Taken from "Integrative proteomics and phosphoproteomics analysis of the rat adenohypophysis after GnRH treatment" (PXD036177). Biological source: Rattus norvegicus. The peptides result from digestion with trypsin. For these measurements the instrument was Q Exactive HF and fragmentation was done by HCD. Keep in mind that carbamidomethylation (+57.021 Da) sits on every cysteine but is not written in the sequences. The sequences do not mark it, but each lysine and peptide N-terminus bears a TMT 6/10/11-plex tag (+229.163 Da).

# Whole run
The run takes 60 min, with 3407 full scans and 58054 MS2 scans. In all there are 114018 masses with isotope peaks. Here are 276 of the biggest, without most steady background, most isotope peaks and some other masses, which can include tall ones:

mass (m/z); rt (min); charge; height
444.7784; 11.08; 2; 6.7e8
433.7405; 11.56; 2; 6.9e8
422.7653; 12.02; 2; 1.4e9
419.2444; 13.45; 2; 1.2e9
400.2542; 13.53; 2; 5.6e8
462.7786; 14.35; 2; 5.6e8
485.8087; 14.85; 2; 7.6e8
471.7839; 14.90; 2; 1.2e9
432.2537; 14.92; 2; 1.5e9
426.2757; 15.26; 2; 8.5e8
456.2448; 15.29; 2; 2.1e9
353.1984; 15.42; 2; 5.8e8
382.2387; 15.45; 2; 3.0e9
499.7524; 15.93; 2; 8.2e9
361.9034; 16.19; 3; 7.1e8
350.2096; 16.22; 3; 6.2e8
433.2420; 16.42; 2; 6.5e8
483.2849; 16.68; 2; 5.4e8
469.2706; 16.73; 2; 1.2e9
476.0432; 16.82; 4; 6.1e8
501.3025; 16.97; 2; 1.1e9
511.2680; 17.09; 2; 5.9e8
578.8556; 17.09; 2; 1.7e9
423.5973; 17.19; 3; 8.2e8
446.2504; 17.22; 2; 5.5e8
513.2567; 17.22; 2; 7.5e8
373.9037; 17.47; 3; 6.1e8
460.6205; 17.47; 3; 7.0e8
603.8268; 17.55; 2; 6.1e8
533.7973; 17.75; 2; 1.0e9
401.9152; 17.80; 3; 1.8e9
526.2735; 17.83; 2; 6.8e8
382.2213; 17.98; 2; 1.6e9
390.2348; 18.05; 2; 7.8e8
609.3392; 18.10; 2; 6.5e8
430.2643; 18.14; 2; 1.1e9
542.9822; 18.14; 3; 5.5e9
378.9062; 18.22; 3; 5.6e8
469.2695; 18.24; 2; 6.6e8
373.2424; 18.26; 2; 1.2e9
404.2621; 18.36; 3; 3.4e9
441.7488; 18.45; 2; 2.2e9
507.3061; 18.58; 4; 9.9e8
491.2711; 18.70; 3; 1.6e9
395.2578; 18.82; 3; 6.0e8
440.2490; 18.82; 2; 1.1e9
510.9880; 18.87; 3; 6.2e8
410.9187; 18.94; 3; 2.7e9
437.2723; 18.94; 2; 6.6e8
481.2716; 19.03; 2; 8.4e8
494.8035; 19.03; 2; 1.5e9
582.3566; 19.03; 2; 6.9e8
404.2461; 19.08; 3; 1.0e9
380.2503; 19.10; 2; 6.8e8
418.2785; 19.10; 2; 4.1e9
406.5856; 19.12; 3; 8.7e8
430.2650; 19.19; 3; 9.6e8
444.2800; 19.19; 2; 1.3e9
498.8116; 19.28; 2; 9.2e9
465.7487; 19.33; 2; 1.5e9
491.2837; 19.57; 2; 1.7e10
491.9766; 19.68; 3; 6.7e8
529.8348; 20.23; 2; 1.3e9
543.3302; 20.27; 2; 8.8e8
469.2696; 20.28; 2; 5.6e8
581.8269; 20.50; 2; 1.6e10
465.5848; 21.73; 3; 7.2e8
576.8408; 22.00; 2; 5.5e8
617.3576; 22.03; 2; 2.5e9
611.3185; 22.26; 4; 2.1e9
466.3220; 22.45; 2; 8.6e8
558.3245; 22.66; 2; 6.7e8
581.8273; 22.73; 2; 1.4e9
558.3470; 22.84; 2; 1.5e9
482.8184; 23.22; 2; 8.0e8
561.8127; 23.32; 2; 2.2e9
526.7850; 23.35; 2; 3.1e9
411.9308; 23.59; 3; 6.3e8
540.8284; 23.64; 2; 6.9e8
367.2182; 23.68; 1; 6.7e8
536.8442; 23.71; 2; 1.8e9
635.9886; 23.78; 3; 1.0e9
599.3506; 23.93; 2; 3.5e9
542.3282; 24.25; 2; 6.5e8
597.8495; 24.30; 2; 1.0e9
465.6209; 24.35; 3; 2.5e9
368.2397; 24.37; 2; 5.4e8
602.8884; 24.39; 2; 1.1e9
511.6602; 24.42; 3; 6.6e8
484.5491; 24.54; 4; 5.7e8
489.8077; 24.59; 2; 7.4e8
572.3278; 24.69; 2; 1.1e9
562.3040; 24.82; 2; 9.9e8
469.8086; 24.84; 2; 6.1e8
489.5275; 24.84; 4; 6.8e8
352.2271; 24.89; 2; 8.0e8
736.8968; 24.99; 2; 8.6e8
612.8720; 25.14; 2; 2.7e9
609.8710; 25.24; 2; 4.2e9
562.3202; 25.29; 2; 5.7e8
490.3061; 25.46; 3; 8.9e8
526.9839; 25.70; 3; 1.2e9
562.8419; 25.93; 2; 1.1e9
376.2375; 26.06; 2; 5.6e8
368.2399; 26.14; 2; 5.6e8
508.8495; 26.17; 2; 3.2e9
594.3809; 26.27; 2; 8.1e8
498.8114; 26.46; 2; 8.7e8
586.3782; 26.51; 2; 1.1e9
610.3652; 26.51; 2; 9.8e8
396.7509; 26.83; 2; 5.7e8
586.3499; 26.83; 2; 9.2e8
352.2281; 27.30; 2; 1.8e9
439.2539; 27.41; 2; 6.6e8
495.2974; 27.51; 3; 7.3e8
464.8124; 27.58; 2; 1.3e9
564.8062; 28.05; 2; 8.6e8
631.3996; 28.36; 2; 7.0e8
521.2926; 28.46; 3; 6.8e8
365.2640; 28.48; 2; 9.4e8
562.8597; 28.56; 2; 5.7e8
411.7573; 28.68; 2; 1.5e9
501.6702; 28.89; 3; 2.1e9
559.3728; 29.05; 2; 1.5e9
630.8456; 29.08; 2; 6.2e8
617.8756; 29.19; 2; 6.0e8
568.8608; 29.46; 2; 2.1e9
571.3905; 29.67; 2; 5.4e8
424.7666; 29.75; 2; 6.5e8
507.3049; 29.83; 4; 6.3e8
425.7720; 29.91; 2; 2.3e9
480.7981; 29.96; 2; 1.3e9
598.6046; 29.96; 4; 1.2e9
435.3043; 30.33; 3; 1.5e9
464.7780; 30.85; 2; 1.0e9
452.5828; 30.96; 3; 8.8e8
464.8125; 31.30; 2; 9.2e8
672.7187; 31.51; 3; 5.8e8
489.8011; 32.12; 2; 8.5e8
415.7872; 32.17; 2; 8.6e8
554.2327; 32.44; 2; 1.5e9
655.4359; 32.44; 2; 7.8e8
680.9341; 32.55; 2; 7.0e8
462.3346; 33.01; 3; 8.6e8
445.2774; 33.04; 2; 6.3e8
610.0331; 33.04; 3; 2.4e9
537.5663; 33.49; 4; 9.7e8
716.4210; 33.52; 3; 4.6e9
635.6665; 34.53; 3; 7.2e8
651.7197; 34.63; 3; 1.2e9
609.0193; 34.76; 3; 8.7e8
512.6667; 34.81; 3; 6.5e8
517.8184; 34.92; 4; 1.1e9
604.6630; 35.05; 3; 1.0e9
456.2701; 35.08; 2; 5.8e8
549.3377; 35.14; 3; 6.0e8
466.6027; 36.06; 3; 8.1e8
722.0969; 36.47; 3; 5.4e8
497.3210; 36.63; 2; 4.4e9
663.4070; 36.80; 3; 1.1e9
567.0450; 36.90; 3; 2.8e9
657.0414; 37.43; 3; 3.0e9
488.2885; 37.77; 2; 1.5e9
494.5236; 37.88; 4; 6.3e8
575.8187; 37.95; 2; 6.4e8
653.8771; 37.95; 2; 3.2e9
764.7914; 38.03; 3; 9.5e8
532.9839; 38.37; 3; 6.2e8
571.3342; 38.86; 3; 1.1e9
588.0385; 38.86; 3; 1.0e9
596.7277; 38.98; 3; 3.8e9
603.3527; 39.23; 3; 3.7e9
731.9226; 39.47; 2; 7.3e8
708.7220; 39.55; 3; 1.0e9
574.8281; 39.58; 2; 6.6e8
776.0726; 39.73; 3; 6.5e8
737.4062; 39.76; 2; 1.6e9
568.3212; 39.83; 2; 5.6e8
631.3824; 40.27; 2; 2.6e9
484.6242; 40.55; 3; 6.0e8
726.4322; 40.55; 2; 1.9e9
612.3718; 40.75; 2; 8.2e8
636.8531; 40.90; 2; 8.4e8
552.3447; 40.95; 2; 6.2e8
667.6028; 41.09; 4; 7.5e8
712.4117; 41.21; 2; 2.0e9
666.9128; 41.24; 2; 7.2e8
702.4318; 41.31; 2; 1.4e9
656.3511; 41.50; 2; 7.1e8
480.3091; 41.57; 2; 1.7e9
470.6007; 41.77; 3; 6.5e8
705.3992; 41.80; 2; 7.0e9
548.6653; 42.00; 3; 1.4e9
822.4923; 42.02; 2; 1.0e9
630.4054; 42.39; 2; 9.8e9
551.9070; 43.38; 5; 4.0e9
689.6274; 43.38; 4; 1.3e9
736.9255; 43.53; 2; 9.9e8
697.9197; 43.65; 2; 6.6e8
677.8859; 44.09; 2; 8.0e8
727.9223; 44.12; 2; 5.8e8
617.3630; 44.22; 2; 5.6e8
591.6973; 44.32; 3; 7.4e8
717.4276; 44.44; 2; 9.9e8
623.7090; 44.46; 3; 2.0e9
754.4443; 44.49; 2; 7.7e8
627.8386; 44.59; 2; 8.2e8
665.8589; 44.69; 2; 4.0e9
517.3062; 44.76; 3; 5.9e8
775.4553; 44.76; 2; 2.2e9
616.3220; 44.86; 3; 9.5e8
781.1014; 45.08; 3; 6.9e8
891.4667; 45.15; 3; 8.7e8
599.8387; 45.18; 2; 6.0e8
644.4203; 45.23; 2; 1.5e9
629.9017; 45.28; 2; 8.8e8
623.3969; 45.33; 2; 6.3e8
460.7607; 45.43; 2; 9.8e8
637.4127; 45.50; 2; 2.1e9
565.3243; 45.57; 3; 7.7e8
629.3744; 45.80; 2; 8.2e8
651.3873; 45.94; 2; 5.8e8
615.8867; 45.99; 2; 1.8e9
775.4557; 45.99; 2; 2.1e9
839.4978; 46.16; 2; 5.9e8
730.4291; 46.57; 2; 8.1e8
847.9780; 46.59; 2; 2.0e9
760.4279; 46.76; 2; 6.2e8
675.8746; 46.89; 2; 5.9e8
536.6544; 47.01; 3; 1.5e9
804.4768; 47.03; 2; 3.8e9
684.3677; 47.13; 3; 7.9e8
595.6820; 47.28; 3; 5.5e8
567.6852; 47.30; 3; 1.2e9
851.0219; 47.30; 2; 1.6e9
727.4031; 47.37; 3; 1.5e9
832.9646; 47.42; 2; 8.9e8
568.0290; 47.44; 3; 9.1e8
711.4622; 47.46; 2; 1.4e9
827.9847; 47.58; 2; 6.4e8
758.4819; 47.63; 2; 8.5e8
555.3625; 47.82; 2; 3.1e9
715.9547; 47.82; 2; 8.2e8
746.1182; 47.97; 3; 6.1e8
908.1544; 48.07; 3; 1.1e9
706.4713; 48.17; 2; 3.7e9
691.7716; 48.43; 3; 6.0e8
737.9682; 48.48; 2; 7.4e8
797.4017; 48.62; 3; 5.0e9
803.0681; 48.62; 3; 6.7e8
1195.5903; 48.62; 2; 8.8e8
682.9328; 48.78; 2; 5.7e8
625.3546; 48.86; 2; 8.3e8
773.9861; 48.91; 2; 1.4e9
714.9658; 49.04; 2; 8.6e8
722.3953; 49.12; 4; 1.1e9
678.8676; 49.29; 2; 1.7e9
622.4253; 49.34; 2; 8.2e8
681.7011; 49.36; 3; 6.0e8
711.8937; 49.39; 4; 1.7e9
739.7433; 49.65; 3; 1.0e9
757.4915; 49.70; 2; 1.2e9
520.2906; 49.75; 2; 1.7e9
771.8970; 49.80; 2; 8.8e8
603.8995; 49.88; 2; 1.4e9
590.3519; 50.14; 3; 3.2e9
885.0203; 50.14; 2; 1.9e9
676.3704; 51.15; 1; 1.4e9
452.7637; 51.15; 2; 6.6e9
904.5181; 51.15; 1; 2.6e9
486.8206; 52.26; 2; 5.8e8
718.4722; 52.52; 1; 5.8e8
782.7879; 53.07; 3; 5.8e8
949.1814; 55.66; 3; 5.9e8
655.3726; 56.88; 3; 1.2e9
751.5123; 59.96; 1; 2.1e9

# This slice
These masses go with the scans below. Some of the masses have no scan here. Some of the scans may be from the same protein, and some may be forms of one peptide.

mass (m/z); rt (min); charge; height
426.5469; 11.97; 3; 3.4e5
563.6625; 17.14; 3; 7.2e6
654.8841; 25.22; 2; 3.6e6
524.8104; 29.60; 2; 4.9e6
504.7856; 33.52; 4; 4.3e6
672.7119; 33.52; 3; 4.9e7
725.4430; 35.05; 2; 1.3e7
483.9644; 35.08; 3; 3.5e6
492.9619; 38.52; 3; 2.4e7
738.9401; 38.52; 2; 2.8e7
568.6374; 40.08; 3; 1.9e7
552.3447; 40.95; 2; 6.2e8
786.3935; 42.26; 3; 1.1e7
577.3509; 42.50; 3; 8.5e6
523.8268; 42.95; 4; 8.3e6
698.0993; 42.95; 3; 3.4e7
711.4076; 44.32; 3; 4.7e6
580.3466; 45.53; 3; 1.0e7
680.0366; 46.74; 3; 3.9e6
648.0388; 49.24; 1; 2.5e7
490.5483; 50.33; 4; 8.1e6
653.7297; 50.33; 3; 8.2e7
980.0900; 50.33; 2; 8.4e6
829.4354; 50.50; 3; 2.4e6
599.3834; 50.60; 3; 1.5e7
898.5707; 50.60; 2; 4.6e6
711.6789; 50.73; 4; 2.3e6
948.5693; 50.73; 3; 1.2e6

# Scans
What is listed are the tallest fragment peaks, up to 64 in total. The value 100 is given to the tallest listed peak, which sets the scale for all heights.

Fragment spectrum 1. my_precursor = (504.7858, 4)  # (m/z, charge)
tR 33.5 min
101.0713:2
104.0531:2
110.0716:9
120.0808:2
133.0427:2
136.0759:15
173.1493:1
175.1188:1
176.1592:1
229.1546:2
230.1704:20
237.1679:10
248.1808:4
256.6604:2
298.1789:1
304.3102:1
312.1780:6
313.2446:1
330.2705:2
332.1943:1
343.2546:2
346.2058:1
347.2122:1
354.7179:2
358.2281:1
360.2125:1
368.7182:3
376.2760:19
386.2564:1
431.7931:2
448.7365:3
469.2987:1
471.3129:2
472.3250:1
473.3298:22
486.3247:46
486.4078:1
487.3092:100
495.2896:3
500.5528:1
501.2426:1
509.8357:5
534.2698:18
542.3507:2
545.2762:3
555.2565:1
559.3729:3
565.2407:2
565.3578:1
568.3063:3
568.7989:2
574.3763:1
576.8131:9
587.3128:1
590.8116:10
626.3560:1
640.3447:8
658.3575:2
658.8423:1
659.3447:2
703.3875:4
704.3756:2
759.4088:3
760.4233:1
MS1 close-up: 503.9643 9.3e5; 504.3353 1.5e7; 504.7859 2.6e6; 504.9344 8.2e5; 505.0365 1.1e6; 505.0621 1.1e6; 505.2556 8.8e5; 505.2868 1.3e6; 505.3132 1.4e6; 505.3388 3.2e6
Ranking:
  AEDITHNGIVYTPK (confidence 99%)
Matched peaks: 473.3298: y(2); 230.1704: tag ion; 376.2760: y(1); 534.2698: b(8)^2+; 136.0759: Y immonium; 590.8116: b(9)^2+; 237.1679: y(2)^2+; 110.0716: H immonium; 640.3447: b(10)^2+; 759.4088: b(5); 545.2762: b(3); 368.7182: y(11)^4+; 448.7365: b(6)^2+; 658.3575: b(4); 574.3763: y(3)

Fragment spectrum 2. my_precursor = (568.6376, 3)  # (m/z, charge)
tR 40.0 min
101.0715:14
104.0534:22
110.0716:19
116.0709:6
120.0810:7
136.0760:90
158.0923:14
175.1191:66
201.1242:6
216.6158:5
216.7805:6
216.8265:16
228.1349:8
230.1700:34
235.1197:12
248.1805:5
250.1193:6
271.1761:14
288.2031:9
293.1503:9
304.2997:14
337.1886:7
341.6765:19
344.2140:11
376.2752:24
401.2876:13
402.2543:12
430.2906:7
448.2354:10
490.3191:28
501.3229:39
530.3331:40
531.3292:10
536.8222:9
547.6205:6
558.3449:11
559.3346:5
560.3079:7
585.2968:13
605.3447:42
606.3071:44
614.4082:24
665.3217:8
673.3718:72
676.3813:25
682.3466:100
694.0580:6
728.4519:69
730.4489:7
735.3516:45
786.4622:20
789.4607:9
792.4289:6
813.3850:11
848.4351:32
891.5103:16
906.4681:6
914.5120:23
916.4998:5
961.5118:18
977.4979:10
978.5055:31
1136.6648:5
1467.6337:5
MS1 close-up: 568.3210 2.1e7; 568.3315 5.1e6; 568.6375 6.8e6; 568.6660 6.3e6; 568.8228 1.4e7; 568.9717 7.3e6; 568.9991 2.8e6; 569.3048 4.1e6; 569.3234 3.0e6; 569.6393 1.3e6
Ranking:
  ATVLNYMPHCIR (confidence 99%)
Matched peaks: 682.3466: y(5); 136.0760: Y immonium; 728.4519: b(5); 175.1191: y(1); 501.3229: b(3); 230.1700: tag ion; 614.4082: b(4); 104.0534: M immonium; 341.6765: y(5)^2+; 110.0716: H immonium; 891.5103: b(6); 271.1761: y(2)-NH3; 158.0923: y(1)-NH3; 585.2968: y(4); 235.1197: internal PH; 402.2543: b(2); 813.3850: y(6); 448.2354: y(3); 288.2031: y(2); 293.1503: y(4)^2+; 665.3217: y(5)-NH3; 228.1349: internal LN; 201.1242: internal TV
Likely co-fragmented peptide: NFDEILR/2 at m/z 568.32, with 401.2876: y(3); 530.3331: y(4); 606.3071: b(3); 735.3516: b(4); 792.4289: y(6); 848.4351: b(5)

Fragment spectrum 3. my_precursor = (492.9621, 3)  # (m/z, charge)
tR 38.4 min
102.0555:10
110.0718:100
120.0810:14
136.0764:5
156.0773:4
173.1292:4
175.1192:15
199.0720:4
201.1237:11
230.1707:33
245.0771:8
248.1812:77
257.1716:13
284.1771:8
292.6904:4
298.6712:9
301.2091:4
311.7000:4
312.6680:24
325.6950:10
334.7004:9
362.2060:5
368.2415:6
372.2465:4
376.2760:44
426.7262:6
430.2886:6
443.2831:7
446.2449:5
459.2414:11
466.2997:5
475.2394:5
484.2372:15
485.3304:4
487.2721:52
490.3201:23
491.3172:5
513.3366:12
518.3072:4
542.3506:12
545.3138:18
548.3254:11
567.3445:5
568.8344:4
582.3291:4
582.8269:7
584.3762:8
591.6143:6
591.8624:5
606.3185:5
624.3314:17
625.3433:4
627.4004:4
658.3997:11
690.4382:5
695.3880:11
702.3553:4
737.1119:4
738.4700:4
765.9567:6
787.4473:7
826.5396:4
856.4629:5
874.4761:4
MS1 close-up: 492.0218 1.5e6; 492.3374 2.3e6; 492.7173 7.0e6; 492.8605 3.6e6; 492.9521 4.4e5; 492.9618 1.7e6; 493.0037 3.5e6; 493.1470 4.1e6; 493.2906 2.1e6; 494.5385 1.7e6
Ranking:
  SEVLESLNK (confidence 99%)
Matched peaks: 376.2760: y(1); 230.1707: tag ion; 490.3201: y(2); 545.3138: b(3); 658.3997: b(4); 102.0555: E immonium; 787.4473: b(5); 446.2449: b(2); 856.4629: b(6)-H2O; 690.4382: y(4); 874.4761: b(6)

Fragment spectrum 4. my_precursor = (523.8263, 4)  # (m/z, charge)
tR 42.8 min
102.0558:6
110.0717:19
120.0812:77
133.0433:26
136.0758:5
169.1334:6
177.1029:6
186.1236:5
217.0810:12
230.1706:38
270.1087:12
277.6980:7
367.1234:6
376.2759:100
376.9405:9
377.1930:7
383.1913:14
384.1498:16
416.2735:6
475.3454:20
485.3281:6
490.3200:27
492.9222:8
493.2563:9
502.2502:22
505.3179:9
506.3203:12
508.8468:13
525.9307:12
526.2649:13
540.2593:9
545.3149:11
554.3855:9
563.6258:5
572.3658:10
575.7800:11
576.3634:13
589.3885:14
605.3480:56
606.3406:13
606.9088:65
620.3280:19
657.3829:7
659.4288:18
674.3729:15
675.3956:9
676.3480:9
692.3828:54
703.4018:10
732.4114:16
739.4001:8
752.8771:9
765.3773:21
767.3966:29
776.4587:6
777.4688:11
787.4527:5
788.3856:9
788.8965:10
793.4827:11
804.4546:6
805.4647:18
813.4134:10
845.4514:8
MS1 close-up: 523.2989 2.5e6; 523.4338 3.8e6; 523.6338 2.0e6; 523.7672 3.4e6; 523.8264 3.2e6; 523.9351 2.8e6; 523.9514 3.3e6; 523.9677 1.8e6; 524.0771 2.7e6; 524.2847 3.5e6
Ranking:
  M[Oxidation]VSGFIPVKPSVK (confidence 99%)
Matched peaks: 376.2759: y(1); 120.0812: F immonium; 606.9088: y(7)^2+; 230.1706: tag ion; 767.3966: b(5); 475.3454: y(2); 620.3280: b(4); 659.4288: y(4); 508.8468: y(5)^2+; 703.4018: b(5)-CH4SO; 554.3855: internal PVK; 739.4001: a(5)

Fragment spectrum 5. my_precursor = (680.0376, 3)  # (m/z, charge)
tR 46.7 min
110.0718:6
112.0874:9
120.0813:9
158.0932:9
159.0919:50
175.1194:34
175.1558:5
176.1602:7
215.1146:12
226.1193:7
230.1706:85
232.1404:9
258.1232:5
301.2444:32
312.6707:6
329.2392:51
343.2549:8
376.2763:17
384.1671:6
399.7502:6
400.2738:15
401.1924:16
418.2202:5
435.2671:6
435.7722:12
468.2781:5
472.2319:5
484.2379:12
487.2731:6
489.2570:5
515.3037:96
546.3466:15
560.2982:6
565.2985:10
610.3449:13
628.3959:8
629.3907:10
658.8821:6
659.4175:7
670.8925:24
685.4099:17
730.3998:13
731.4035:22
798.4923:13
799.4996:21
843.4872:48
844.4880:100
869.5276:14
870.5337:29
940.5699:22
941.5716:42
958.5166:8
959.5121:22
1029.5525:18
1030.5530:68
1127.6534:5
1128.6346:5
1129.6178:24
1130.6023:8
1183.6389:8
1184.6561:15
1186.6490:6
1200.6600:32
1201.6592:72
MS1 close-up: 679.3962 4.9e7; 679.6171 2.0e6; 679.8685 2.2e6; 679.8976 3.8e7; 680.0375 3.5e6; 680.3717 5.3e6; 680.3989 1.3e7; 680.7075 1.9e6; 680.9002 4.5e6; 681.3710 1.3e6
Ranking: no reliable match

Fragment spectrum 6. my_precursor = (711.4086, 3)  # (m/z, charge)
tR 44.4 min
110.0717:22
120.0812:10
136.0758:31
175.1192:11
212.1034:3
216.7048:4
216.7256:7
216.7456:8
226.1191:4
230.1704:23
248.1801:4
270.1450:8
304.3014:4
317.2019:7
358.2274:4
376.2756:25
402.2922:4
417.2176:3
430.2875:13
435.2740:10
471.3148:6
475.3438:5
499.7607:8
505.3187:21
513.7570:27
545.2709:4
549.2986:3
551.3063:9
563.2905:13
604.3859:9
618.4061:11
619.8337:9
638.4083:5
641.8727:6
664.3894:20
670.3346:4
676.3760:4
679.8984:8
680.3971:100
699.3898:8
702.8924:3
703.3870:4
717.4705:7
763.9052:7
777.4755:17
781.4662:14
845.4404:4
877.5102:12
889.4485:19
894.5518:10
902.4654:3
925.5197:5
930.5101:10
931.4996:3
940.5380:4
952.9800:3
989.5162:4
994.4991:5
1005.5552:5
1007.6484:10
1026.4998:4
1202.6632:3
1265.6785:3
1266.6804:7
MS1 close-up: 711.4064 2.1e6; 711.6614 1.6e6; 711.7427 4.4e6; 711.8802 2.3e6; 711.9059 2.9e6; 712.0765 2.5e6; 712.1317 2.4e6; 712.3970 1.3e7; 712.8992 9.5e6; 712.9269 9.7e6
Ranking:
  TEVNTN[Deamidated]HVLIYIEK (confidence 85%)
  TEVN[Deamidated]TNHVLIYIEK (confidence 15%)
Positional isomers that this scan does not fully resolve.
Matched peaks for the leading candidate: 136.0758: Y immonium; 513.7570: b(7)^2+; 376.2756: y(1); 230.1704: tag ion; 110.0717: H immonium; 505.3187: y(2); 889.4485: b(6); 781.4662: y(4); 563.2905: b(8)^2+; 618.4061: y(3); 894.5518: y(5); 619.8337: b(9)^2+; 679.8984: y(9)^2+; 676.3760: b(10)^2+; 1026.4998: b(7)

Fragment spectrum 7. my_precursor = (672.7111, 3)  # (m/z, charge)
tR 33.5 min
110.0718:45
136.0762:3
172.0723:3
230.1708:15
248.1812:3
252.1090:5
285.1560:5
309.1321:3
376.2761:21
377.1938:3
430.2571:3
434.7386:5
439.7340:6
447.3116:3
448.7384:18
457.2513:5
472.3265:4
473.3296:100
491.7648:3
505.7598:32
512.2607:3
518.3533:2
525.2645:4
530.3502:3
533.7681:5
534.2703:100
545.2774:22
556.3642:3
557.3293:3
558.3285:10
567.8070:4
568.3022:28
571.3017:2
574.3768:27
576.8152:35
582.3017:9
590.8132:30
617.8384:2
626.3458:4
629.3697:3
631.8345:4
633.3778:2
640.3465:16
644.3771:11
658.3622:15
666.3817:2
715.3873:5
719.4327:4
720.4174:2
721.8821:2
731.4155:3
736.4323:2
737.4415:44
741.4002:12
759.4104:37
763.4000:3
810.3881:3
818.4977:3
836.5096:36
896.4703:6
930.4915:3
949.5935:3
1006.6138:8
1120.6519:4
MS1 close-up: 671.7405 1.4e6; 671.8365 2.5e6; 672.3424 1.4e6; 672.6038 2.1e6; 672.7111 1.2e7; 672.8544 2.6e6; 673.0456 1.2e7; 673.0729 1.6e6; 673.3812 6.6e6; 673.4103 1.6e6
Same neutral mass as scan 1, in a different charge state and at about the same time. Recurring here: scan 1's b(5), b(6)^2+, b(8)^2+, b(9)^2+, b(10)^2+, y(1), y(2) and y(3).
Ranking:
  AEDITHNGIVYTPK (confidence 99%)
Matched peaks: 534.2703: b(8)^2+; 473.3296: y(2); 110.0718: H immonium; 737.4415: y(4); 759.4104: b(5); 836.5096: y(5); 505.7598: b(7)^2+; 590.8132: b(9)^2+; 574.3768: y(3); 545.2774: b(3); 376.2761: y(1); 448.7384: b(6)^2+; 640.3465: b(10)^2+; 230.1708: tag ion; 658.3622: b(4); 741.4002: b(5)-H2O; 582.3017: b(9)-NH3^2+; 1006.6138: y(7); 896.4703: b(6); 439.7340: b(6)-H2O^2+; 285.1560: internal NGI; 252.1090: internal HN; 525.2645: b(8)-H2O^2+; 1120.6519: y(8); 719.4327: y(4)-H2O; 631.8345: b(10)-NH3^2+; 556.3642: y(3)-H2O; 136.0762: Y immonium; 949.5935: y(6); 731.4155: a(5); 818.4977: y(5)-H2O; 309.1321: internal HNG; 763.4000: b(12)-H2O^2+; 172.0723: internal NG; 721.8821: b(11)^2+; 720.4174: y(4)-NH3; 736.4323: y(11)^2+

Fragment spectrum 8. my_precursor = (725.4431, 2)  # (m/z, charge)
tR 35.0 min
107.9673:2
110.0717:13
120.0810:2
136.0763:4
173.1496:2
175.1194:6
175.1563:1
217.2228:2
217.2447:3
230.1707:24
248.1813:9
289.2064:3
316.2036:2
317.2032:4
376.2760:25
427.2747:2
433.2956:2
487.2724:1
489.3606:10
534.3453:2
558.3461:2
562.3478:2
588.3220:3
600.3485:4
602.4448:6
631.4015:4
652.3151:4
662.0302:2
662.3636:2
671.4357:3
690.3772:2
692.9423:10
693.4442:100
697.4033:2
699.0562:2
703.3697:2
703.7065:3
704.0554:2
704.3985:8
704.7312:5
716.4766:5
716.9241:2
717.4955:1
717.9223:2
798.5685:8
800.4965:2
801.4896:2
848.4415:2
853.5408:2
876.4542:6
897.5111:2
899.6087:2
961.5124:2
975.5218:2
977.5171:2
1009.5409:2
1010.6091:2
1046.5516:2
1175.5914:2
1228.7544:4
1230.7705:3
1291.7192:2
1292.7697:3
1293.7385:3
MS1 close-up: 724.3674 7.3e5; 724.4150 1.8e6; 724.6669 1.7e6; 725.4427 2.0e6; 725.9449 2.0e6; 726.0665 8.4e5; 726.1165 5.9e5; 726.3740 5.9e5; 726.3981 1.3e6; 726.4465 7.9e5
Ranking:
  SM[Oxidation]STPVILK (confidence 99%)
Matched peaks: 693.4442: precursor-CH4SO^2+; 376.2760: y(1); 230.1707: tag ion; 489.3606: y(2); 798.5685: y(5); 602.4448: y(3); 652.3151: b(4); 317.2032: b(1); 588.3220: b(4)-CH4SO; 289.2064: a(1); 1010.6091: b(8)-CH4SO; 558.3461: y(8)-H2O^2+; 961.5124: b(7); 848.4415: b(6); 899.6087: y(6); 716.9241: precursor-NH3^2+; 487.2724: b(3)-CH4SO

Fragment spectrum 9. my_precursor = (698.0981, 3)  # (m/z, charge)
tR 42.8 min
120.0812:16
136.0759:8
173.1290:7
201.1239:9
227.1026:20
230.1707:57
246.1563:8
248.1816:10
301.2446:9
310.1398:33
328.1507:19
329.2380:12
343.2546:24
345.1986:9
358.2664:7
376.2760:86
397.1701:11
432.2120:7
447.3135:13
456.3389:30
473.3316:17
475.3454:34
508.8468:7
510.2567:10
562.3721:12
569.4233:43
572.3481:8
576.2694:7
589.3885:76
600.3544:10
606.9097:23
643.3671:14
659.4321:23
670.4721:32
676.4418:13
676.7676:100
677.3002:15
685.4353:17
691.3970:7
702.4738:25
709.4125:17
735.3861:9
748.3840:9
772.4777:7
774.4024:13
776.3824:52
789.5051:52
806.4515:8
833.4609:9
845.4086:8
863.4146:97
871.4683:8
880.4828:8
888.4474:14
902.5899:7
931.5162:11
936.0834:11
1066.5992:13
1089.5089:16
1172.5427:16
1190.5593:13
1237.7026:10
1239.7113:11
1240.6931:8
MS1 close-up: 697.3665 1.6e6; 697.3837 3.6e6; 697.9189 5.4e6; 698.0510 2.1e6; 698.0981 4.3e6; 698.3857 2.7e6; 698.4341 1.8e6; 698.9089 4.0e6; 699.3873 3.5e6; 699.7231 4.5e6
The same neutral mass as scan 4, in a different charge state and at about the same time. Shared peaks include scan 4's y(1), y(2), y(4), y(5)^2+ and y(7)^2+.
Ranking:
  M[Oxidation]VSGFIPVKPSVK (confidence 99%)
Matched peaks: 676.7676: precursor-CH4SO^3+; 376.2760: y(1); 230.1707: tag ion; 475.3454: y(2); 659.4321: y(4); 606.9097: y(7)^2+; 120.0812: F immonium; 562.3721: y(3); 880.4828: b(6); 508.8468: y(5)^2+; 358.2664: y(1)-H2O
Likely co-fragmented peptide: EGCTVSPETISLNVK/3 at m/z 698.05, with 576.2694: b(3); 589.3885: y(3); 702.4738: y(4); 776.3824: b(5); 789.5051: y(5); 863.4146: b(6); 902.5899: y(6); 1089.5089: b(8); 1190.5593: b(9)

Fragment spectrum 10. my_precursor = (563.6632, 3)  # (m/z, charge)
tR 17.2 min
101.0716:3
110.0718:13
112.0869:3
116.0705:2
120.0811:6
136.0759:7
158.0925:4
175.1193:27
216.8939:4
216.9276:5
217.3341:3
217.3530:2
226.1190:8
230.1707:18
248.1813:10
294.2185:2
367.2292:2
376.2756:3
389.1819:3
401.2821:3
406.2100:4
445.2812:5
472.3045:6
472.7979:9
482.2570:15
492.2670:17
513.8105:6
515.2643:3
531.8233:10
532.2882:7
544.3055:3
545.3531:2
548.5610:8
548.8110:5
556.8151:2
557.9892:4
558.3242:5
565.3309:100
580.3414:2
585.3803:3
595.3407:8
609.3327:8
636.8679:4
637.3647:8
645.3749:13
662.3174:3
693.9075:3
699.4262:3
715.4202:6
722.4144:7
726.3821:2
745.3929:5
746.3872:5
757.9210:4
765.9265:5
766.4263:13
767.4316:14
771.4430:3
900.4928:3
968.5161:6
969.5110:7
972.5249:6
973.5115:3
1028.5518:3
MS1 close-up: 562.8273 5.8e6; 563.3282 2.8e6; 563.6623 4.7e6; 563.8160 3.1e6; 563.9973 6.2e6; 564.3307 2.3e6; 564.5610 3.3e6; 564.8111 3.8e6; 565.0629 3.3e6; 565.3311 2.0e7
Ranking:
  KLQDQ[Deamidated]SNIQR (confidence 25%)
  KLQ[Deamidated]DQSNIQR (confidence 20%)
  KLQDQSN[Deamidated]IQR (confidence 10%)
Positional isomers that this scan does not fully resolve.
Matched peaks for the leading candidate: 175.1193: y(1); 230.1707: tag ion; 637.3647: b(7)^2+; 472.3045: b(4)^2+; 746.3872: y(6); 558.3242: precursor-NH3^3+ iso1; 158.0925: y(1)-NH3; 557.9892: precursor-NH3^3+; 101.0716: Q immonium; 693.9075: b(8)^2+; 112.0869: R-NH3 immonium; 580.3414: b(6)^2+; 294.2185: b(1)^2+

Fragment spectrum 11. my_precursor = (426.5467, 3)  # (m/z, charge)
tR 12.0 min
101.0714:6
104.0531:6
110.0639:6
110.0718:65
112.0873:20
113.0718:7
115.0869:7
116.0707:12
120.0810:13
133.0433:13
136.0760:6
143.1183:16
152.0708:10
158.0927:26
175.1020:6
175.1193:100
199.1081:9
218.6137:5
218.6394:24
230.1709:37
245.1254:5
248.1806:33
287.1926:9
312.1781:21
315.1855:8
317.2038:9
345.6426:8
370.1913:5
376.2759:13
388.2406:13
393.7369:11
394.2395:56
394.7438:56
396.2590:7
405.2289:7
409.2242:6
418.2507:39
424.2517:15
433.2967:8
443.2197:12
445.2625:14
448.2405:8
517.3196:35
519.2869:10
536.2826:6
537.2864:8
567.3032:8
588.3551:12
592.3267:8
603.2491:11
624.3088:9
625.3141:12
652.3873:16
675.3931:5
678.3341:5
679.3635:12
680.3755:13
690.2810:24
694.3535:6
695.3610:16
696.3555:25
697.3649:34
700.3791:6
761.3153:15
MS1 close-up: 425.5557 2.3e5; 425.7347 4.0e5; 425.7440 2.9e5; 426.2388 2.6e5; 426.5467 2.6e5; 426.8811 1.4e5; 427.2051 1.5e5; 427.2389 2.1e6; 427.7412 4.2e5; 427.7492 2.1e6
Ranking:
  STVASCMHR (confidence 90%)
Matched peaks: 175.1193: y(1); 110.0718: H immonium; 418.2507: b(2); 230.1709: tag ion; 517.3196: b(3); 158.0927: y(1)-NH3; 690.2810: y(5); 312.1781: y(2); 112.0873: R-NH3 immonium; 761.3153: y(6); 133.0433: C(cam) immonium; 588.3551: b(4); 443.2197: y(3); 603.2491: y(4); 317.2038: b(1); 345.6426: y(5)^2+; 104.0531: M immonium; 675.3931: b(5)

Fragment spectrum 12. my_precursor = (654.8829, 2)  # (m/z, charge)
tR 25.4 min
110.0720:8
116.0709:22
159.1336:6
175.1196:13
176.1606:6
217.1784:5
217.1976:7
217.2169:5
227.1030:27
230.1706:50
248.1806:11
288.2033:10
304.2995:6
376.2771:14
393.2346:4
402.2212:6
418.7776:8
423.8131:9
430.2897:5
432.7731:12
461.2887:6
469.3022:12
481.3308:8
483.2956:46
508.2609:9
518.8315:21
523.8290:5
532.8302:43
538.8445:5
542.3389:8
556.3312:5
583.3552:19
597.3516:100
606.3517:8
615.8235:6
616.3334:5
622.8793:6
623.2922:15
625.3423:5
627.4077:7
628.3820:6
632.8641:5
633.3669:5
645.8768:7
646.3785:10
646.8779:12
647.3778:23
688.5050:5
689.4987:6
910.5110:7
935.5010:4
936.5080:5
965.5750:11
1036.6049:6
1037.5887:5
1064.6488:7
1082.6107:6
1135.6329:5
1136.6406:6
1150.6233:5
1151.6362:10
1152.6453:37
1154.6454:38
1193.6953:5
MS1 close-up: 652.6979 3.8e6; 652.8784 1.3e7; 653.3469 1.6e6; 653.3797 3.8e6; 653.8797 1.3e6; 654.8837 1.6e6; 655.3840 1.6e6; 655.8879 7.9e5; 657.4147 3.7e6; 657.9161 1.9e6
Ranking:
  KNYTVEP (confidence 60%)
Matched peaks: 597.3516: b(6)^2+; 230.1706: tag ion; 483.2956: b(4)^2+; 532.8302: b(5)^2+; 227.1030: y(2)-H2O; 116.0709: y(1); 646.8779: precursor-H2O^2+ iso2; 965.5750: b(4); 646.3785: precursor-H2O^2+ iso1; 645.8768: precursor-H2O^2+; 1064.6488: b(5); 1193.6953: b(6); 523.8290: b(5)-H2O^2+

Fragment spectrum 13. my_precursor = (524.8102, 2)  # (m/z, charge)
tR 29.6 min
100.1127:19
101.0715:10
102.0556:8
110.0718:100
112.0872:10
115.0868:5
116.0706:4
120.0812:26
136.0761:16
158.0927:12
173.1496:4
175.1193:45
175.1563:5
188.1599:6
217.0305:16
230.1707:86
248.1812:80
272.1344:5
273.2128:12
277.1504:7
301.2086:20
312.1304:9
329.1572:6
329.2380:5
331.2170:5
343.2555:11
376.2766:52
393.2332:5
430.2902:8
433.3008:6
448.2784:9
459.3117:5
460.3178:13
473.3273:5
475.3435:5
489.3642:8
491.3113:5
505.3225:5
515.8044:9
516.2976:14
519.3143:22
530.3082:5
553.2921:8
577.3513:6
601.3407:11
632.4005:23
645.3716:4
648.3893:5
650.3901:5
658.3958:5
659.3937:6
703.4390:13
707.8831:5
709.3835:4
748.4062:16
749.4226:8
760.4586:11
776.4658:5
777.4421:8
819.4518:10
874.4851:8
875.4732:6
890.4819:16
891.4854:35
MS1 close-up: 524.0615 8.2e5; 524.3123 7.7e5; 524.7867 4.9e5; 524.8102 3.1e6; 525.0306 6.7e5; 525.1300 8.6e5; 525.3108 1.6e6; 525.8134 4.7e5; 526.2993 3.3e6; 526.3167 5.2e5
Ranking:
  AFALAGNR (confidence 99%)
Matched peaks: 230.1707: tag ion; 175.1193: y(1); 120.0812: F immonium; 632.4005: b(4); 519.3143: b(3); 301.2086: b(1); 748.4062: y(7); 516.2976: precursor-NH3^2+; 703.4390: b(5); 273.2128: a(1); 158.0927: y(1)-NH3; 601.3407: y(6); 760.4586: b(6); 112.0872: R-NH3 immonium; 515.8044: precursor-H2O^2+; 448.2784: b(2); 329.1572: y(3)-NH3; 272.1344: y(2)-NH3; 530.3082: y(5)

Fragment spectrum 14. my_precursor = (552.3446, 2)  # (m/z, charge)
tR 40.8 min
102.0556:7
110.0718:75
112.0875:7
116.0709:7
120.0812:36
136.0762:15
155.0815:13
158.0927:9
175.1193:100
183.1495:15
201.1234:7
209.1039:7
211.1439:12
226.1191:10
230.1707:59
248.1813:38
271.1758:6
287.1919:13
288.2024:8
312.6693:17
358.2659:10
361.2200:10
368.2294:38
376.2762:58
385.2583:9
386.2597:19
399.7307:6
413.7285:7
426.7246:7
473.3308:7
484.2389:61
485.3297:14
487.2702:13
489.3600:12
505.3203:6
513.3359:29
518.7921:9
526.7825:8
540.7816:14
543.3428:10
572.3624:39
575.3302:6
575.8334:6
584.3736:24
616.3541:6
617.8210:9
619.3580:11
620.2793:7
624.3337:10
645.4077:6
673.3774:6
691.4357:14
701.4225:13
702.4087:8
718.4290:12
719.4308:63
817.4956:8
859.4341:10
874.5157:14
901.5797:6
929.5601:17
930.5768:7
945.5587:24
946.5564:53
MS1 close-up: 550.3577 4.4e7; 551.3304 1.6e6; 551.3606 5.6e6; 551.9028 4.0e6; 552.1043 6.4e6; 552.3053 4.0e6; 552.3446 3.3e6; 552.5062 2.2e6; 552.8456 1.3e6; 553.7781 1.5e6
Ranking:
  GVVSFPIR (confidence 99%)
Matched peaks: 175.1193: y(1); 719.4308: b(5); 230.1707: tag ion; 572.3624: b(4); 368.2294: y(3)-NH3; 120.0812: F immonium; 386.2597: b(2); 929.5601: b(7); 485.3297: b(3); 691.4357: a(5); 701.4225: b(5)-H2O; 287.1919: b(1); 718.4290: y(6); 619.3580: y(5); 358.2659: a(2); 543.3428: precursor-H2O^2+; 158.0927: y(1)-NH3; 385.2583: y(3); 817.4956: y(7); 288.2024: y(2); 112.0875: R-NH3 immonium; 271.1758: y(2)-NH3

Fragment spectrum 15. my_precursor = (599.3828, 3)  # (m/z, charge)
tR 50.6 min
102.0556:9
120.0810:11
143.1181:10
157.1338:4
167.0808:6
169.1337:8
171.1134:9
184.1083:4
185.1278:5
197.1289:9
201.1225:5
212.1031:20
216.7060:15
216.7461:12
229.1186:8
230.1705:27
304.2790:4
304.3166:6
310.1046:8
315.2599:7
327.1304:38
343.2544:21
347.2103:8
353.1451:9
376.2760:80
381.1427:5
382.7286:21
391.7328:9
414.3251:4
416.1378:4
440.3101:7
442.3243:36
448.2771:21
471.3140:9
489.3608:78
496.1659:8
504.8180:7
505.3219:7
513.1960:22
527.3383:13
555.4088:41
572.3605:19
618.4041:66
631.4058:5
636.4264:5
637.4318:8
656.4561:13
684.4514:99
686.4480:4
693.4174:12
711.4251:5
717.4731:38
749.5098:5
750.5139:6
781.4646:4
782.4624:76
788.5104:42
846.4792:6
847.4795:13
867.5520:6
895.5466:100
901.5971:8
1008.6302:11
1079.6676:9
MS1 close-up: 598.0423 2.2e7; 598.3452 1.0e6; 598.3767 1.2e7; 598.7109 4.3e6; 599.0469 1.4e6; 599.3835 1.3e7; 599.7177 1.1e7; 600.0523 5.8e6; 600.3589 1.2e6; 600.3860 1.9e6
Ranking:
  PLSPSALIAVEIK (confidence 99%)
Matched peaks: 895.5466: b(7); 376.2760: y(1); 489.3608: y(2); 782.4624: b(6); 618.4041: y(3); 788.5104: y(5); 717.4731: y(4); 230.1705: tag ion; 527.3383: b(3); 693.4174: b(5)-H2O; 1008.6302: b(8); 143.1181: internal AV-CO; 102.0556: E immonium; 171.1134: internal AV; 1079.6676: b(9); 901.5971: y(6); 229.1186: internal VE; 440.3101: b(2); 867.5520: a(7); 711.4251: b(5); 201.1225: internal LS; 185.1278: internal AL; 157.1338: internal AL-CO

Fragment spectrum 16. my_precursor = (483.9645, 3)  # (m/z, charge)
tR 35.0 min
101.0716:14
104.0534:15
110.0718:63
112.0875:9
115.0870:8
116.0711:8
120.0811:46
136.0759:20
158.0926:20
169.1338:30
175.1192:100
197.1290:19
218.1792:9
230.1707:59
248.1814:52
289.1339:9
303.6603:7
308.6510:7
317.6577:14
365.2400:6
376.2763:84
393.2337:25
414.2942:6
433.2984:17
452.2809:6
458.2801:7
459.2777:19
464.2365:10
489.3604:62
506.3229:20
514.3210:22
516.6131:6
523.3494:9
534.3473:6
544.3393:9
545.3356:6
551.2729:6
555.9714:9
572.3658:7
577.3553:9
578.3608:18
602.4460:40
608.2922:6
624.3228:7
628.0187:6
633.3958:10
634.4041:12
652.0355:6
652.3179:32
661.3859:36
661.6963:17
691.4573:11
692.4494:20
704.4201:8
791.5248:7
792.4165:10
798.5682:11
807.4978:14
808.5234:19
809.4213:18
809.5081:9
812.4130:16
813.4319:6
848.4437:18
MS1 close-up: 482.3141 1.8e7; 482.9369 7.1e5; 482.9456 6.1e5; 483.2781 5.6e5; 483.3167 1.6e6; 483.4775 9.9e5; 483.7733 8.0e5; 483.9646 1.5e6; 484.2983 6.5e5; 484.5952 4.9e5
Same neutral mass as scan 8, at another charge and at about the same time. Recurring here: scan 8's b(4), b(6), y(1), y(2), y(3) and y(5).
Ranking:
  SM[Oxidation]STPVILK (confidence 99%)
Matched peaks: 376.2763: y(1); 489.3604: y(2); 230.1707: tag ion; 602.4460: y(3); 652.3179: b(4); 848.4437: b(6); 104.0534: M immonium; 798.5682: y(5); 464.2365: b(2); 624.3228: a(4); 551.2729: b(3)

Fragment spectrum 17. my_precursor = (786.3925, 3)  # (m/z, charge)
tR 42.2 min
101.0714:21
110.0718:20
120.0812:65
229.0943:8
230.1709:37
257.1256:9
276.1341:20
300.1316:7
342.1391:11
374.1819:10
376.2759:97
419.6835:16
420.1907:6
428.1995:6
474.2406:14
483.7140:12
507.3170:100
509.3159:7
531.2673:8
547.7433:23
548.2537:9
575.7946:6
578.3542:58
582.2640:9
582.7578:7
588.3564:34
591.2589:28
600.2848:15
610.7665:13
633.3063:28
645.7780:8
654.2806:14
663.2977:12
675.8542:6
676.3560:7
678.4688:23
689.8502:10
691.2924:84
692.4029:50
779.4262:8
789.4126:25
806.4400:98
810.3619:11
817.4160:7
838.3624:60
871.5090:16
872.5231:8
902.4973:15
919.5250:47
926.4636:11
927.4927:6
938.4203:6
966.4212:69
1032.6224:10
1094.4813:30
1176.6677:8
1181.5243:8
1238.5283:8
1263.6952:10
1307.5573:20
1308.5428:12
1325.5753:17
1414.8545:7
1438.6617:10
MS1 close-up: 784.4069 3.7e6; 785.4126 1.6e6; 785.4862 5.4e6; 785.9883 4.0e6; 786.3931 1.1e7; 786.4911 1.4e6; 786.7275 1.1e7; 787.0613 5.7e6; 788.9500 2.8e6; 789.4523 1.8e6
Ranking:
  EN[Deamidated]GCFQQSGSLLNNAMK (confidence 98%)
Matched peaks: 507.3170: y(2); 806.4400: y(5); 376.2759: y(1); 691.2924: b(4); 966.4212: b(6); 120.0812: F immonium; 838.3624: b(5); 578.3542: y(3); 692.4029: y(4); 919.5250: y(6); 230.1709: tag ion; 1094.4813: b(7); 789.4126: y(5)-NH3; 101.0714: Q immonium; 276.1341: internal FQ; 1307.5573: b(10)-H2O; 1325.5753: b(10); 902.4973: y(6)-NH3; 474.2406: b(2); 1308.5428: b(10)-NH3; 663.2977: a(4); 810.3619: a(5); 1438.6617: b(11); 1263.6952: y(10); 257.1256: internal QQ; 1181.5243: b(8); 1176.6677: y(9); 229.0943: internal NN; 531.2673: b(3); 1238.5283: b(9); 300.1316: internal NNA; 938.4203: a(6)

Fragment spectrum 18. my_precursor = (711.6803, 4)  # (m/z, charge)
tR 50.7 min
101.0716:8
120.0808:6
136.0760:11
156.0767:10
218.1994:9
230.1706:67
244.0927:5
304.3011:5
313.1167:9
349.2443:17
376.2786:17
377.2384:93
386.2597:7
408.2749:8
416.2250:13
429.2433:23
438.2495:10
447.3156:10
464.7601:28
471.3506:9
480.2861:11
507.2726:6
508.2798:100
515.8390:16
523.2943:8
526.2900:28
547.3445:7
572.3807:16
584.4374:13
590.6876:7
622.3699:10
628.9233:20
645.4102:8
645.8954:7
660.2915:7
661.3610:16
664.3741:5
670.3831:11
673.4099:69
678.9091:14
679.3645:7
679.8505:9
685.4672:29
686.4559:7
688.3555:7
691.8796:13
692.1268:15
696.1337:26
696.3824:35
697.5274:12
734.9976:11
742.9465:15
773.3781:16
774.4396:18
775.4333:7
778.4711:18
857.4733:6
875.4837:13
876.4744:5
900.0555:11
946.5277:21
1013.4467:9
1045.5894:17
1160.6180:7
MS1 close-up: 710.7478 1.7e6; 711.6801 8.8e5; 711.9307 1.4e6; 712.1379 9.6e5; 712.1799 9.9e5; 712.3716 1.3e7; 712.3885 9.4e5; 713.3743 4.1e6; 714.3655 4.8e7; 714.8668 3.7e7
Ranking:
  SLCALTAVDQSVLLLKPEAK (confidence 99%)
Matched peaks: 673.4099: y(4); 230.1706: tag ion; 685.4672: y(8)^2+; 946.5277: b(7); 628.9233: y(7)^2+; 774.4396: b(5); 376.2786: y(1); 1045.5894: b(8); 661.3610: b(4); 572.3807: y(6)^2+; 515.8390: y(5)^2+; 875.4837: b(6); 584.4374: internal LLK; 900.0555: y(12)^2+; 734.9976: y(9)^2+; 447.3156: y(2); 101.0716: Q immonium; 1160.6180: b(9); 857.4733: b(6)-H2O

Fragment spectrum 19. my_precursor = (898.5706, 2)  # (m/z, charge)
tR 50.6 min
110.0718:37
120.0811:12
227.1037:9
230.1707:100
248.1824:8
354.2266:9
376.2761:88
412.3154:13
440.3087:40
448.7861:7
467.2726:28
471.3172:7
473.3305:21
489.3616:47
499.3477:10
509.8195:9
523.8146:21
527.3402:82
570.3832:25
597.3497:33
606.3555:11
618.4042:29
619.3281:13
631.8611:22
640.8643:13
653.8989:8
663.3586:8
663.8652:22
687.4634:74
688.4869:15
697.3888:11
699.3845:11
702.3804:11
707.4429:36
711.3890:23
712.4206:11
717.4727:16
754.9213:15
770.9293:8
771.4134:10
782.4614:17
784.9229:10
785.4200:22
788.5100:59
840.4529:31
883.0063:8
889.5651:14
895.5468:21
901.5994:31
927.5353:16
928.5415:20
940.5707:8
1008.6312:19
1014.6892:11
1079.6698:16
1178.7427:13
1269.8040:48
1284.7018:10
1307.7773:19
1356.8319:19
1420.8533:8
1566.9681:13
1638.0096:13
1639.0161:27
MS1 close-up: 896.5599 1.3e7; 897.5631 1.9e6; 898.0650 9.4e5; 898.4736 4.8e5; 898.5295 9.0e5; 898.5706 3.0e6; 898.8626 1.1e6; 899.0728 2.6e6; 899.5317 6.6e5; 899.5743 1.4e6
The same neutral mass as scan 15, at another charge and at about the same time. The peaks in common include that scan's b(8), b(9), y(1), y(2), y(3), y(4), y(5) and y(6).
Ranking:
  PLSPSALIAVEIK (confidence 99%)
Matched peaks: 230.1707: tag ion; 376.2761: y(1); 527.3402: b(3); 788.5100: y(5); 1269.8040: y(10); 489.3616: y(2); 440.3087: b(2); 901.5994: y(6); 618.4042: y(3); 895.5468: b(7); 1356.8319: y(11); 1008.6312: b(8); 1307.7773: b(11); 782.4614: b(6); 1079.6698: b(9); 717.4727: y(4); 889.5651: precursor-H2O^2+; 412.3154: a(2); 1178.7427: b(10); 499.3477: a(3); 1420.8533: b(12)

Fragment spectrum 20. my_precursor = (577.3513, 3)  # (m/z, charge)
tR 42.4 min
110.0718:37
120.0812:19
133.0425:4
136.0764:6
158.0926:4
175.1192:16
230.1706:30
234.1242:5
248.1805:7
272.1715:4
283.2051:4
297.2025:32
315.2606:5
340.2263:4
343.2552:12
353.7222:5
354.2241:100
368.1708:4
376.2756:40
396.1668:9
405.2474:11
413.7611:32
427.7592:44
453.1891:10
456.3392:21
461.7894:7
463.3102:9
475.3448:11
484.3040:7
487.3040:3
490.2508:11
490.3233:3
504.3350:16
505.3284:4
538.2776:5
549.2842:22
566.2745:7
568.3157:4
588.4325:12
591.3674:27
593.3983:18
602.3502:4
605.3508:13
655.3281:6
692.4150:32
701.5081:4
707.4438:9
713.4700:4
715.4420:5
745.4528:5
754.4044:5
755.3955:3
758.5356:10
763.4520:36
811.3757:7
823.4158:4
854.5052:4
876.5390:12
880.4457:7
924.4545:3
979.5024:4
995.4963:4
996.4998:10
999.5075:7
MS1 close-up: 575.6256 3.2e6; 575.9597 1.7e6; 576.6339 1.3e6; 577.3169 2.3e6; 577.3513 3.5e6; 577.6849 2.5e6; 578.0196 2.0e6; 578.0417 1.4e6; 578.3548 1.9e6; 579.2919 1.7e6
Ranking:
  LLHNFLATSQK (confidence 99%)
Matched peaks: 354.2241: b(4)^2+; 427.7592: b(5)^2+; 376.2756: y(1); 110.0718: H immonium; 763.4520: y(5); 692.4150: y(4); 297.2025: b(3)^2+; 230.1706: tag ion; 591.3674: y(3); 456.3392: b(2); 120.0812: F immonium; 593.3983: b(3); 504.3350: y(2); 605.3508: b(9)-NH3^2+; 343.2552: b(1); 876.5390: y(6); 707.4438: b(4); 484.3040: b(6)^2+; 315.2606: a(1); 854.5052: b(5); 487.3040: y(2)-NH3

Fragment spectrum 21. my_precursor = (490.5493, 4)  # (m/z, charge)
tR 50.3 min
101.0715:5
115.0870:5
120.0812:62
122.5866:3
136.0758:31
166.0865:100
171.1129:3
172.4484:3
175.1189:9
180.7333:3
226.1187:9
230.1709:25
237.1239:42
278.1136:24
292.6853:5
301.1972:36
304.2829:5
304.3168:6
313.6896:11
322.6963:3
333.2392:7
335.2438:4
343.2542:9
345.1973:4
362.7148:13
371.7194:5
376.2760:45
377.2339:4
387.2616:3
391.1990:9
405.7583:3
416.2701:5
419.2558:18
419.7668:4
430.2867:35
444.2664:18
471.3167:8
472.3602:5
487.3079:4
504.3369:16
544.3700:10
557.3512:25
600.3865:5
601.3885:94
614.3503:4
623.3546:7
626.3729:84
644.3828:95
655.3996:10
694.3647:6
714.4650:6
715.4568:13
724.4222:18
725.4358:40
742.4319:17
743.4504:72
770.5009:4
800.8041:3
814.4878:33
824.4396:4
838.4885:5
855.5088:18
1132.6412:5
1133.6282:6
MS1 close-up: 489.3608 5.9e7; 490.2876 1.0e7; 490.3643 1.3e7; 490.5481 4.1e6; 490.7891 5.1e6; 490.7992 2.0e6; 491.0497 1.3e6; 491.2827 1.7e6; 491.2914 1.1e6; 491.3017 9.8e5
Ranking:
  LSPQSIYNLLPQK (confidence 99%)
Matched peaks: 644.3828: y(9)-NH3^2+; 601.3885: y(3); 376.2760: y(1); 301.1972: y(3)^2+; 430.2867: b(2); 136.0758: Y immonium; 230.1709: tag ion; 724.4222: b(5)-H2O; 855.5088: b(6); 742.4319: b(5); 504.3369: y(2); 655.3996: b(4); 391.1990: internal IYN; 343.2542: b(1); 714.4650: y(4); 292.6853: y(3)-NH3^2+; 101.0715: Q immonium; 838.4885: b(6)-NH3; 487.3079: y(2)-NH3

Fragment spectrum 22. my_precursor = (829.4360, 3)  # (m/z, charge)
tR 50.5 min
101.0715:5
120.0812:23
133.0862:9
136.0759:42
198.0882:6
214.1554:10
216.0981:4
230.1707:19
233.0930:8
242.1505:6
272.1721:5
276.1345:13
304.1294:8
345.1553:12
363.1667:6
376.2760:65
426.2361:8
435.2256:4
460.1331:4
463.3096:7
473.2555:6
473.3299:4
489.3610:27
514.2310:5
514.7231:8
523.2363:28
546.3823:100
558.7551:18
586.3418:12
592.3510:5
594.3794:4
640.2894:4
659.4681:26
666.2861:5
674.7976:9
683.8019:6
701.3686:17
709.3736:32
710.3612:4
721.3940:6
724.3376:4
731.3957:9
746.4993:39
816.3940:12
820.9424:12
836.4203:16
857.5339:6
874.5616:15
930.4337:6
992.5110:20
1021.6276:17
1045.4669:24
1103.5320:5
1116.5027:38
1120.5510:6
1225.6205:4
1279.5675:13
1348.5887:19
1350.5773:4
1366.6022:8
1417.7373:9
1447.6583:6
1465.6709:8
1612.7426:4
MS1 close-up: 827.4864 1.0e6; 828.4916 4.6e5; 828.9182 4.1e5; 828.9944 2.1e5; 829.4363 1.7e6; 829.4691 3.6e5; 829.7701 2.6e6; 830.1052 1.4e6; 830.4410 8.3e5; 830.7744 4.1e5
Ranking:
  QDLN[Deamidated]DNDAYSVFQSIGLK (confidence 99%)
Matched peaks: 546.3823: y(3); 376.2760: y(1); 136.0759: Y immonium; 746.4993: y(5); 1116.5027: b(8); 489.3610: y(2); 659.4681: y(4); 1045.4669: b(7); 120.0812: F immonium; 1348.5887: b(10)-H2O; 230.1707: tag ion; 1021.6276: y(7); 701.3686: b(4); 874.5616: y(6); 1279.5675: b(9); 276.1345: internal FQ; 586.3418: b(3); 345.1553: internal FQS-H2O; 816.3940: b(5); 1366.6022: b(10); 1465.6709: b(11); 857.5339: y(6)-NH3; 473.2555: b(2); 1447.6583: b(11)-H2O; 363.1667: internal FQS; 930.4337: b(6); 198.0882: internal QS-H2O; 101.0715: Q immonium; 1612.7426: b(12); 710.3612: y(17)^3+; 460.1331: internal N[Deamidated]DND; 216.0981: internal QS

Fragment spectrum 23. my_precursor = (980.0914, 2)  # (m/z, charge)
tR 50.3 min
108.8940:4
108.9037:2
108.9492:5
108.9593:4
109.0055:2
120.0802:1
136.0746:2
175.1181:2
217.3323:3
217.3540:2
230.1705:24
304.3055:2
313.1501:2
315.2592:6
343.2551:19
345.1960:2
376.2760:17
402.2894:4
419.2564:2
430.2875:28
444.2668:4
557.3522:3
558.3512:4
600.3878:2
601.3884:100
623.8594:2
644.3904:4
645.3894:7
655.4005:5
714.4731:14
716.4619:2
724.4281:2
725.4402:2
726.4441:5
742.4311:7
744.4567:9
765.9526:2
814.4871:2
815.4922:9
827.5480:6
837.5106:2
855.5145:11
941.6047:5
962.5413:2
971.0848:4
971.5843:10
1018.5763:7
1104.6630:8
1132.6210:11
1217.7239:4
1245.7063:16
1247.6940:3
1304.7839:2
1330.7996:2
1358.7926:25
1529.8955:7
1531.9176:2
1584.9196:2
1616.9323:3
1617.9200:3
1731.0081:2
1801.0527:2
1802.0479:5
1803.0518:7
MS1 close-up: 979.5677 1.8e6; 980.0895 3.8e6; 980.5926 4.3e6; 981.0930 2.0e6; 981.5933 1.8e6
The same neutral mass as scan 21, in a different charge state and at about the same time. Recurring here: scan 21's b(1), b(2), b(4), b(5), b(6), y(1), y(3) and y(4).
Ranking:
  LSPQSIYNLLPQK (confidence 99%)
Matched peaks: 601.3884: y(3); 430.2875: b(2); 1358.7926: b(10); 230.1705: tag ion; 343.2551: b(1); 376.2760: y(1); 1245.7063: b(9); 714.4731: y(4); 855.5145: b(6); 1132.6210: b(8); 971.5843: precursor-NH3^2+; 1104.6630: y(7); 1529.8955: y(11); 742.4311: b(5); 1018.5763: b(7); 315.2592: a(1); 655.4005: b(4); 941.6047: y(6); 971.0848: precursor-H2O^2+; 402.2894: a(2); 1616.9323: y(12); 1304.7839: y(9); 837.5106: b(6)-H2O; 136.0746: Y immonium; 313.1501: internal SPQ; 1330.7996: a(10)

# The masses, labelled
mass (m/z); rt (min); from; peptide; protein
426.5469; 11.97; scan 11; STVASCMHR; Camk2a
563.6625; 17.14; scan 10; KLQDQ[Deamidated]SNIQR (only a guess); A1m, if the peptide is right
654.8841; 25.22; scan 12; KNYTVEP (uncertain); Acot9, if the peptide is right
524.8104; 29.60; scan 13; AFALAGNR; A1m
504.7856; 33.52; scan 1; AEDITHNGIVYTPK; A1m
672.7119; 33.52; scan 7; AEDITHNGIVYTPK; A1m
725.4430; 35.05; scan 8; SM[Oxidation]STPVILK; Acot9
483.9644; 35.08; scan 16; SM[Oxidation]STPVILK; Acot9
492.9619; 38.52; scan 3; SEVLESLNK; A1m
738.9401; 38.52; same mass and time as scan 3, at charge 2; SEVLESLNK; A1m
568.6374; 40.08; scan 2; ATVLNYMPHCIR; A1m
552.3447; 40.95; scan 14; GVVSFPIR; A1m
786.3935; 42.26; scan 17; EN[Deamidated]GCFQQSGSLLNNAMK; A1m
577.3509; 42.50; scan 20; LLHNFLATSQK; Acot9
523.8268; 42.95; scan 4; M[Oxidation]VSGFIPVKPSVK; A1m
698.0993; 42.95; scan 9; M[Oxidation]VSGFIPVKPSVK; A1m
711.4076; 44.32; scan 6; TEVNTN[Deamidated]HVLIYIEK (site uncertain); A1m
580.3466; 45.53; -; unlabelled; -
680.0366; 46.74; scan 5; unlabelled; -
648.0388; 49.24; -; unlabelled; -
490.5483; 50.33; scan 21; LSPQSIYNLLPQK; A1m
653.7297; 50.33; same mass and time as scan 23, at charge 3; LSPQSIYNLLPQK; A1m
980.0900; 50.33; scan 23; LSPQSIYNLLPQK; A1m
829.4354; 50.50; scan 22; QDLN[Deamidated]DNDAYSVFQSIGLK; A1m
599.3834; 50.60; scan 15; PLSPSALIAVEIK; A1m
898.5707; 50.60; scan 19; PLSPSALIAVEIK; A1m
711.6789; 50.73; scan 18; SLCALTAVDQSVLLLKPEAK; A1m
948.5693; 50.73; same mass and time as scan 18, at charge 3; SLCALTAVDQSVLLLKPEAK; A1m

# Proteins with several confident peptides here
- Scans 1, 2, 3, 4, 6, 7, 9, 13, 14, 15, 17, 18, 19, 21, 22 and 23: 12 peptides of Alpha-1-macroglobulin (A1m, Q63041). These scans cover residues 94-106, 521-528, 592-624, 645-676, 826-837, 1091-1107, 1167-1174, 1178-1186, 1409-1421 and 1432-1445 of its 1500 residues. Scan 10 may belong here too.
- Scans 8, 16 and 20: 2 peptides of Acyl-CoA thioesterase 9 (Acot9, F7ETS0). These scans cover residues 65-75 and 430-438 of its 445 residues. Scan 12 may belong here too.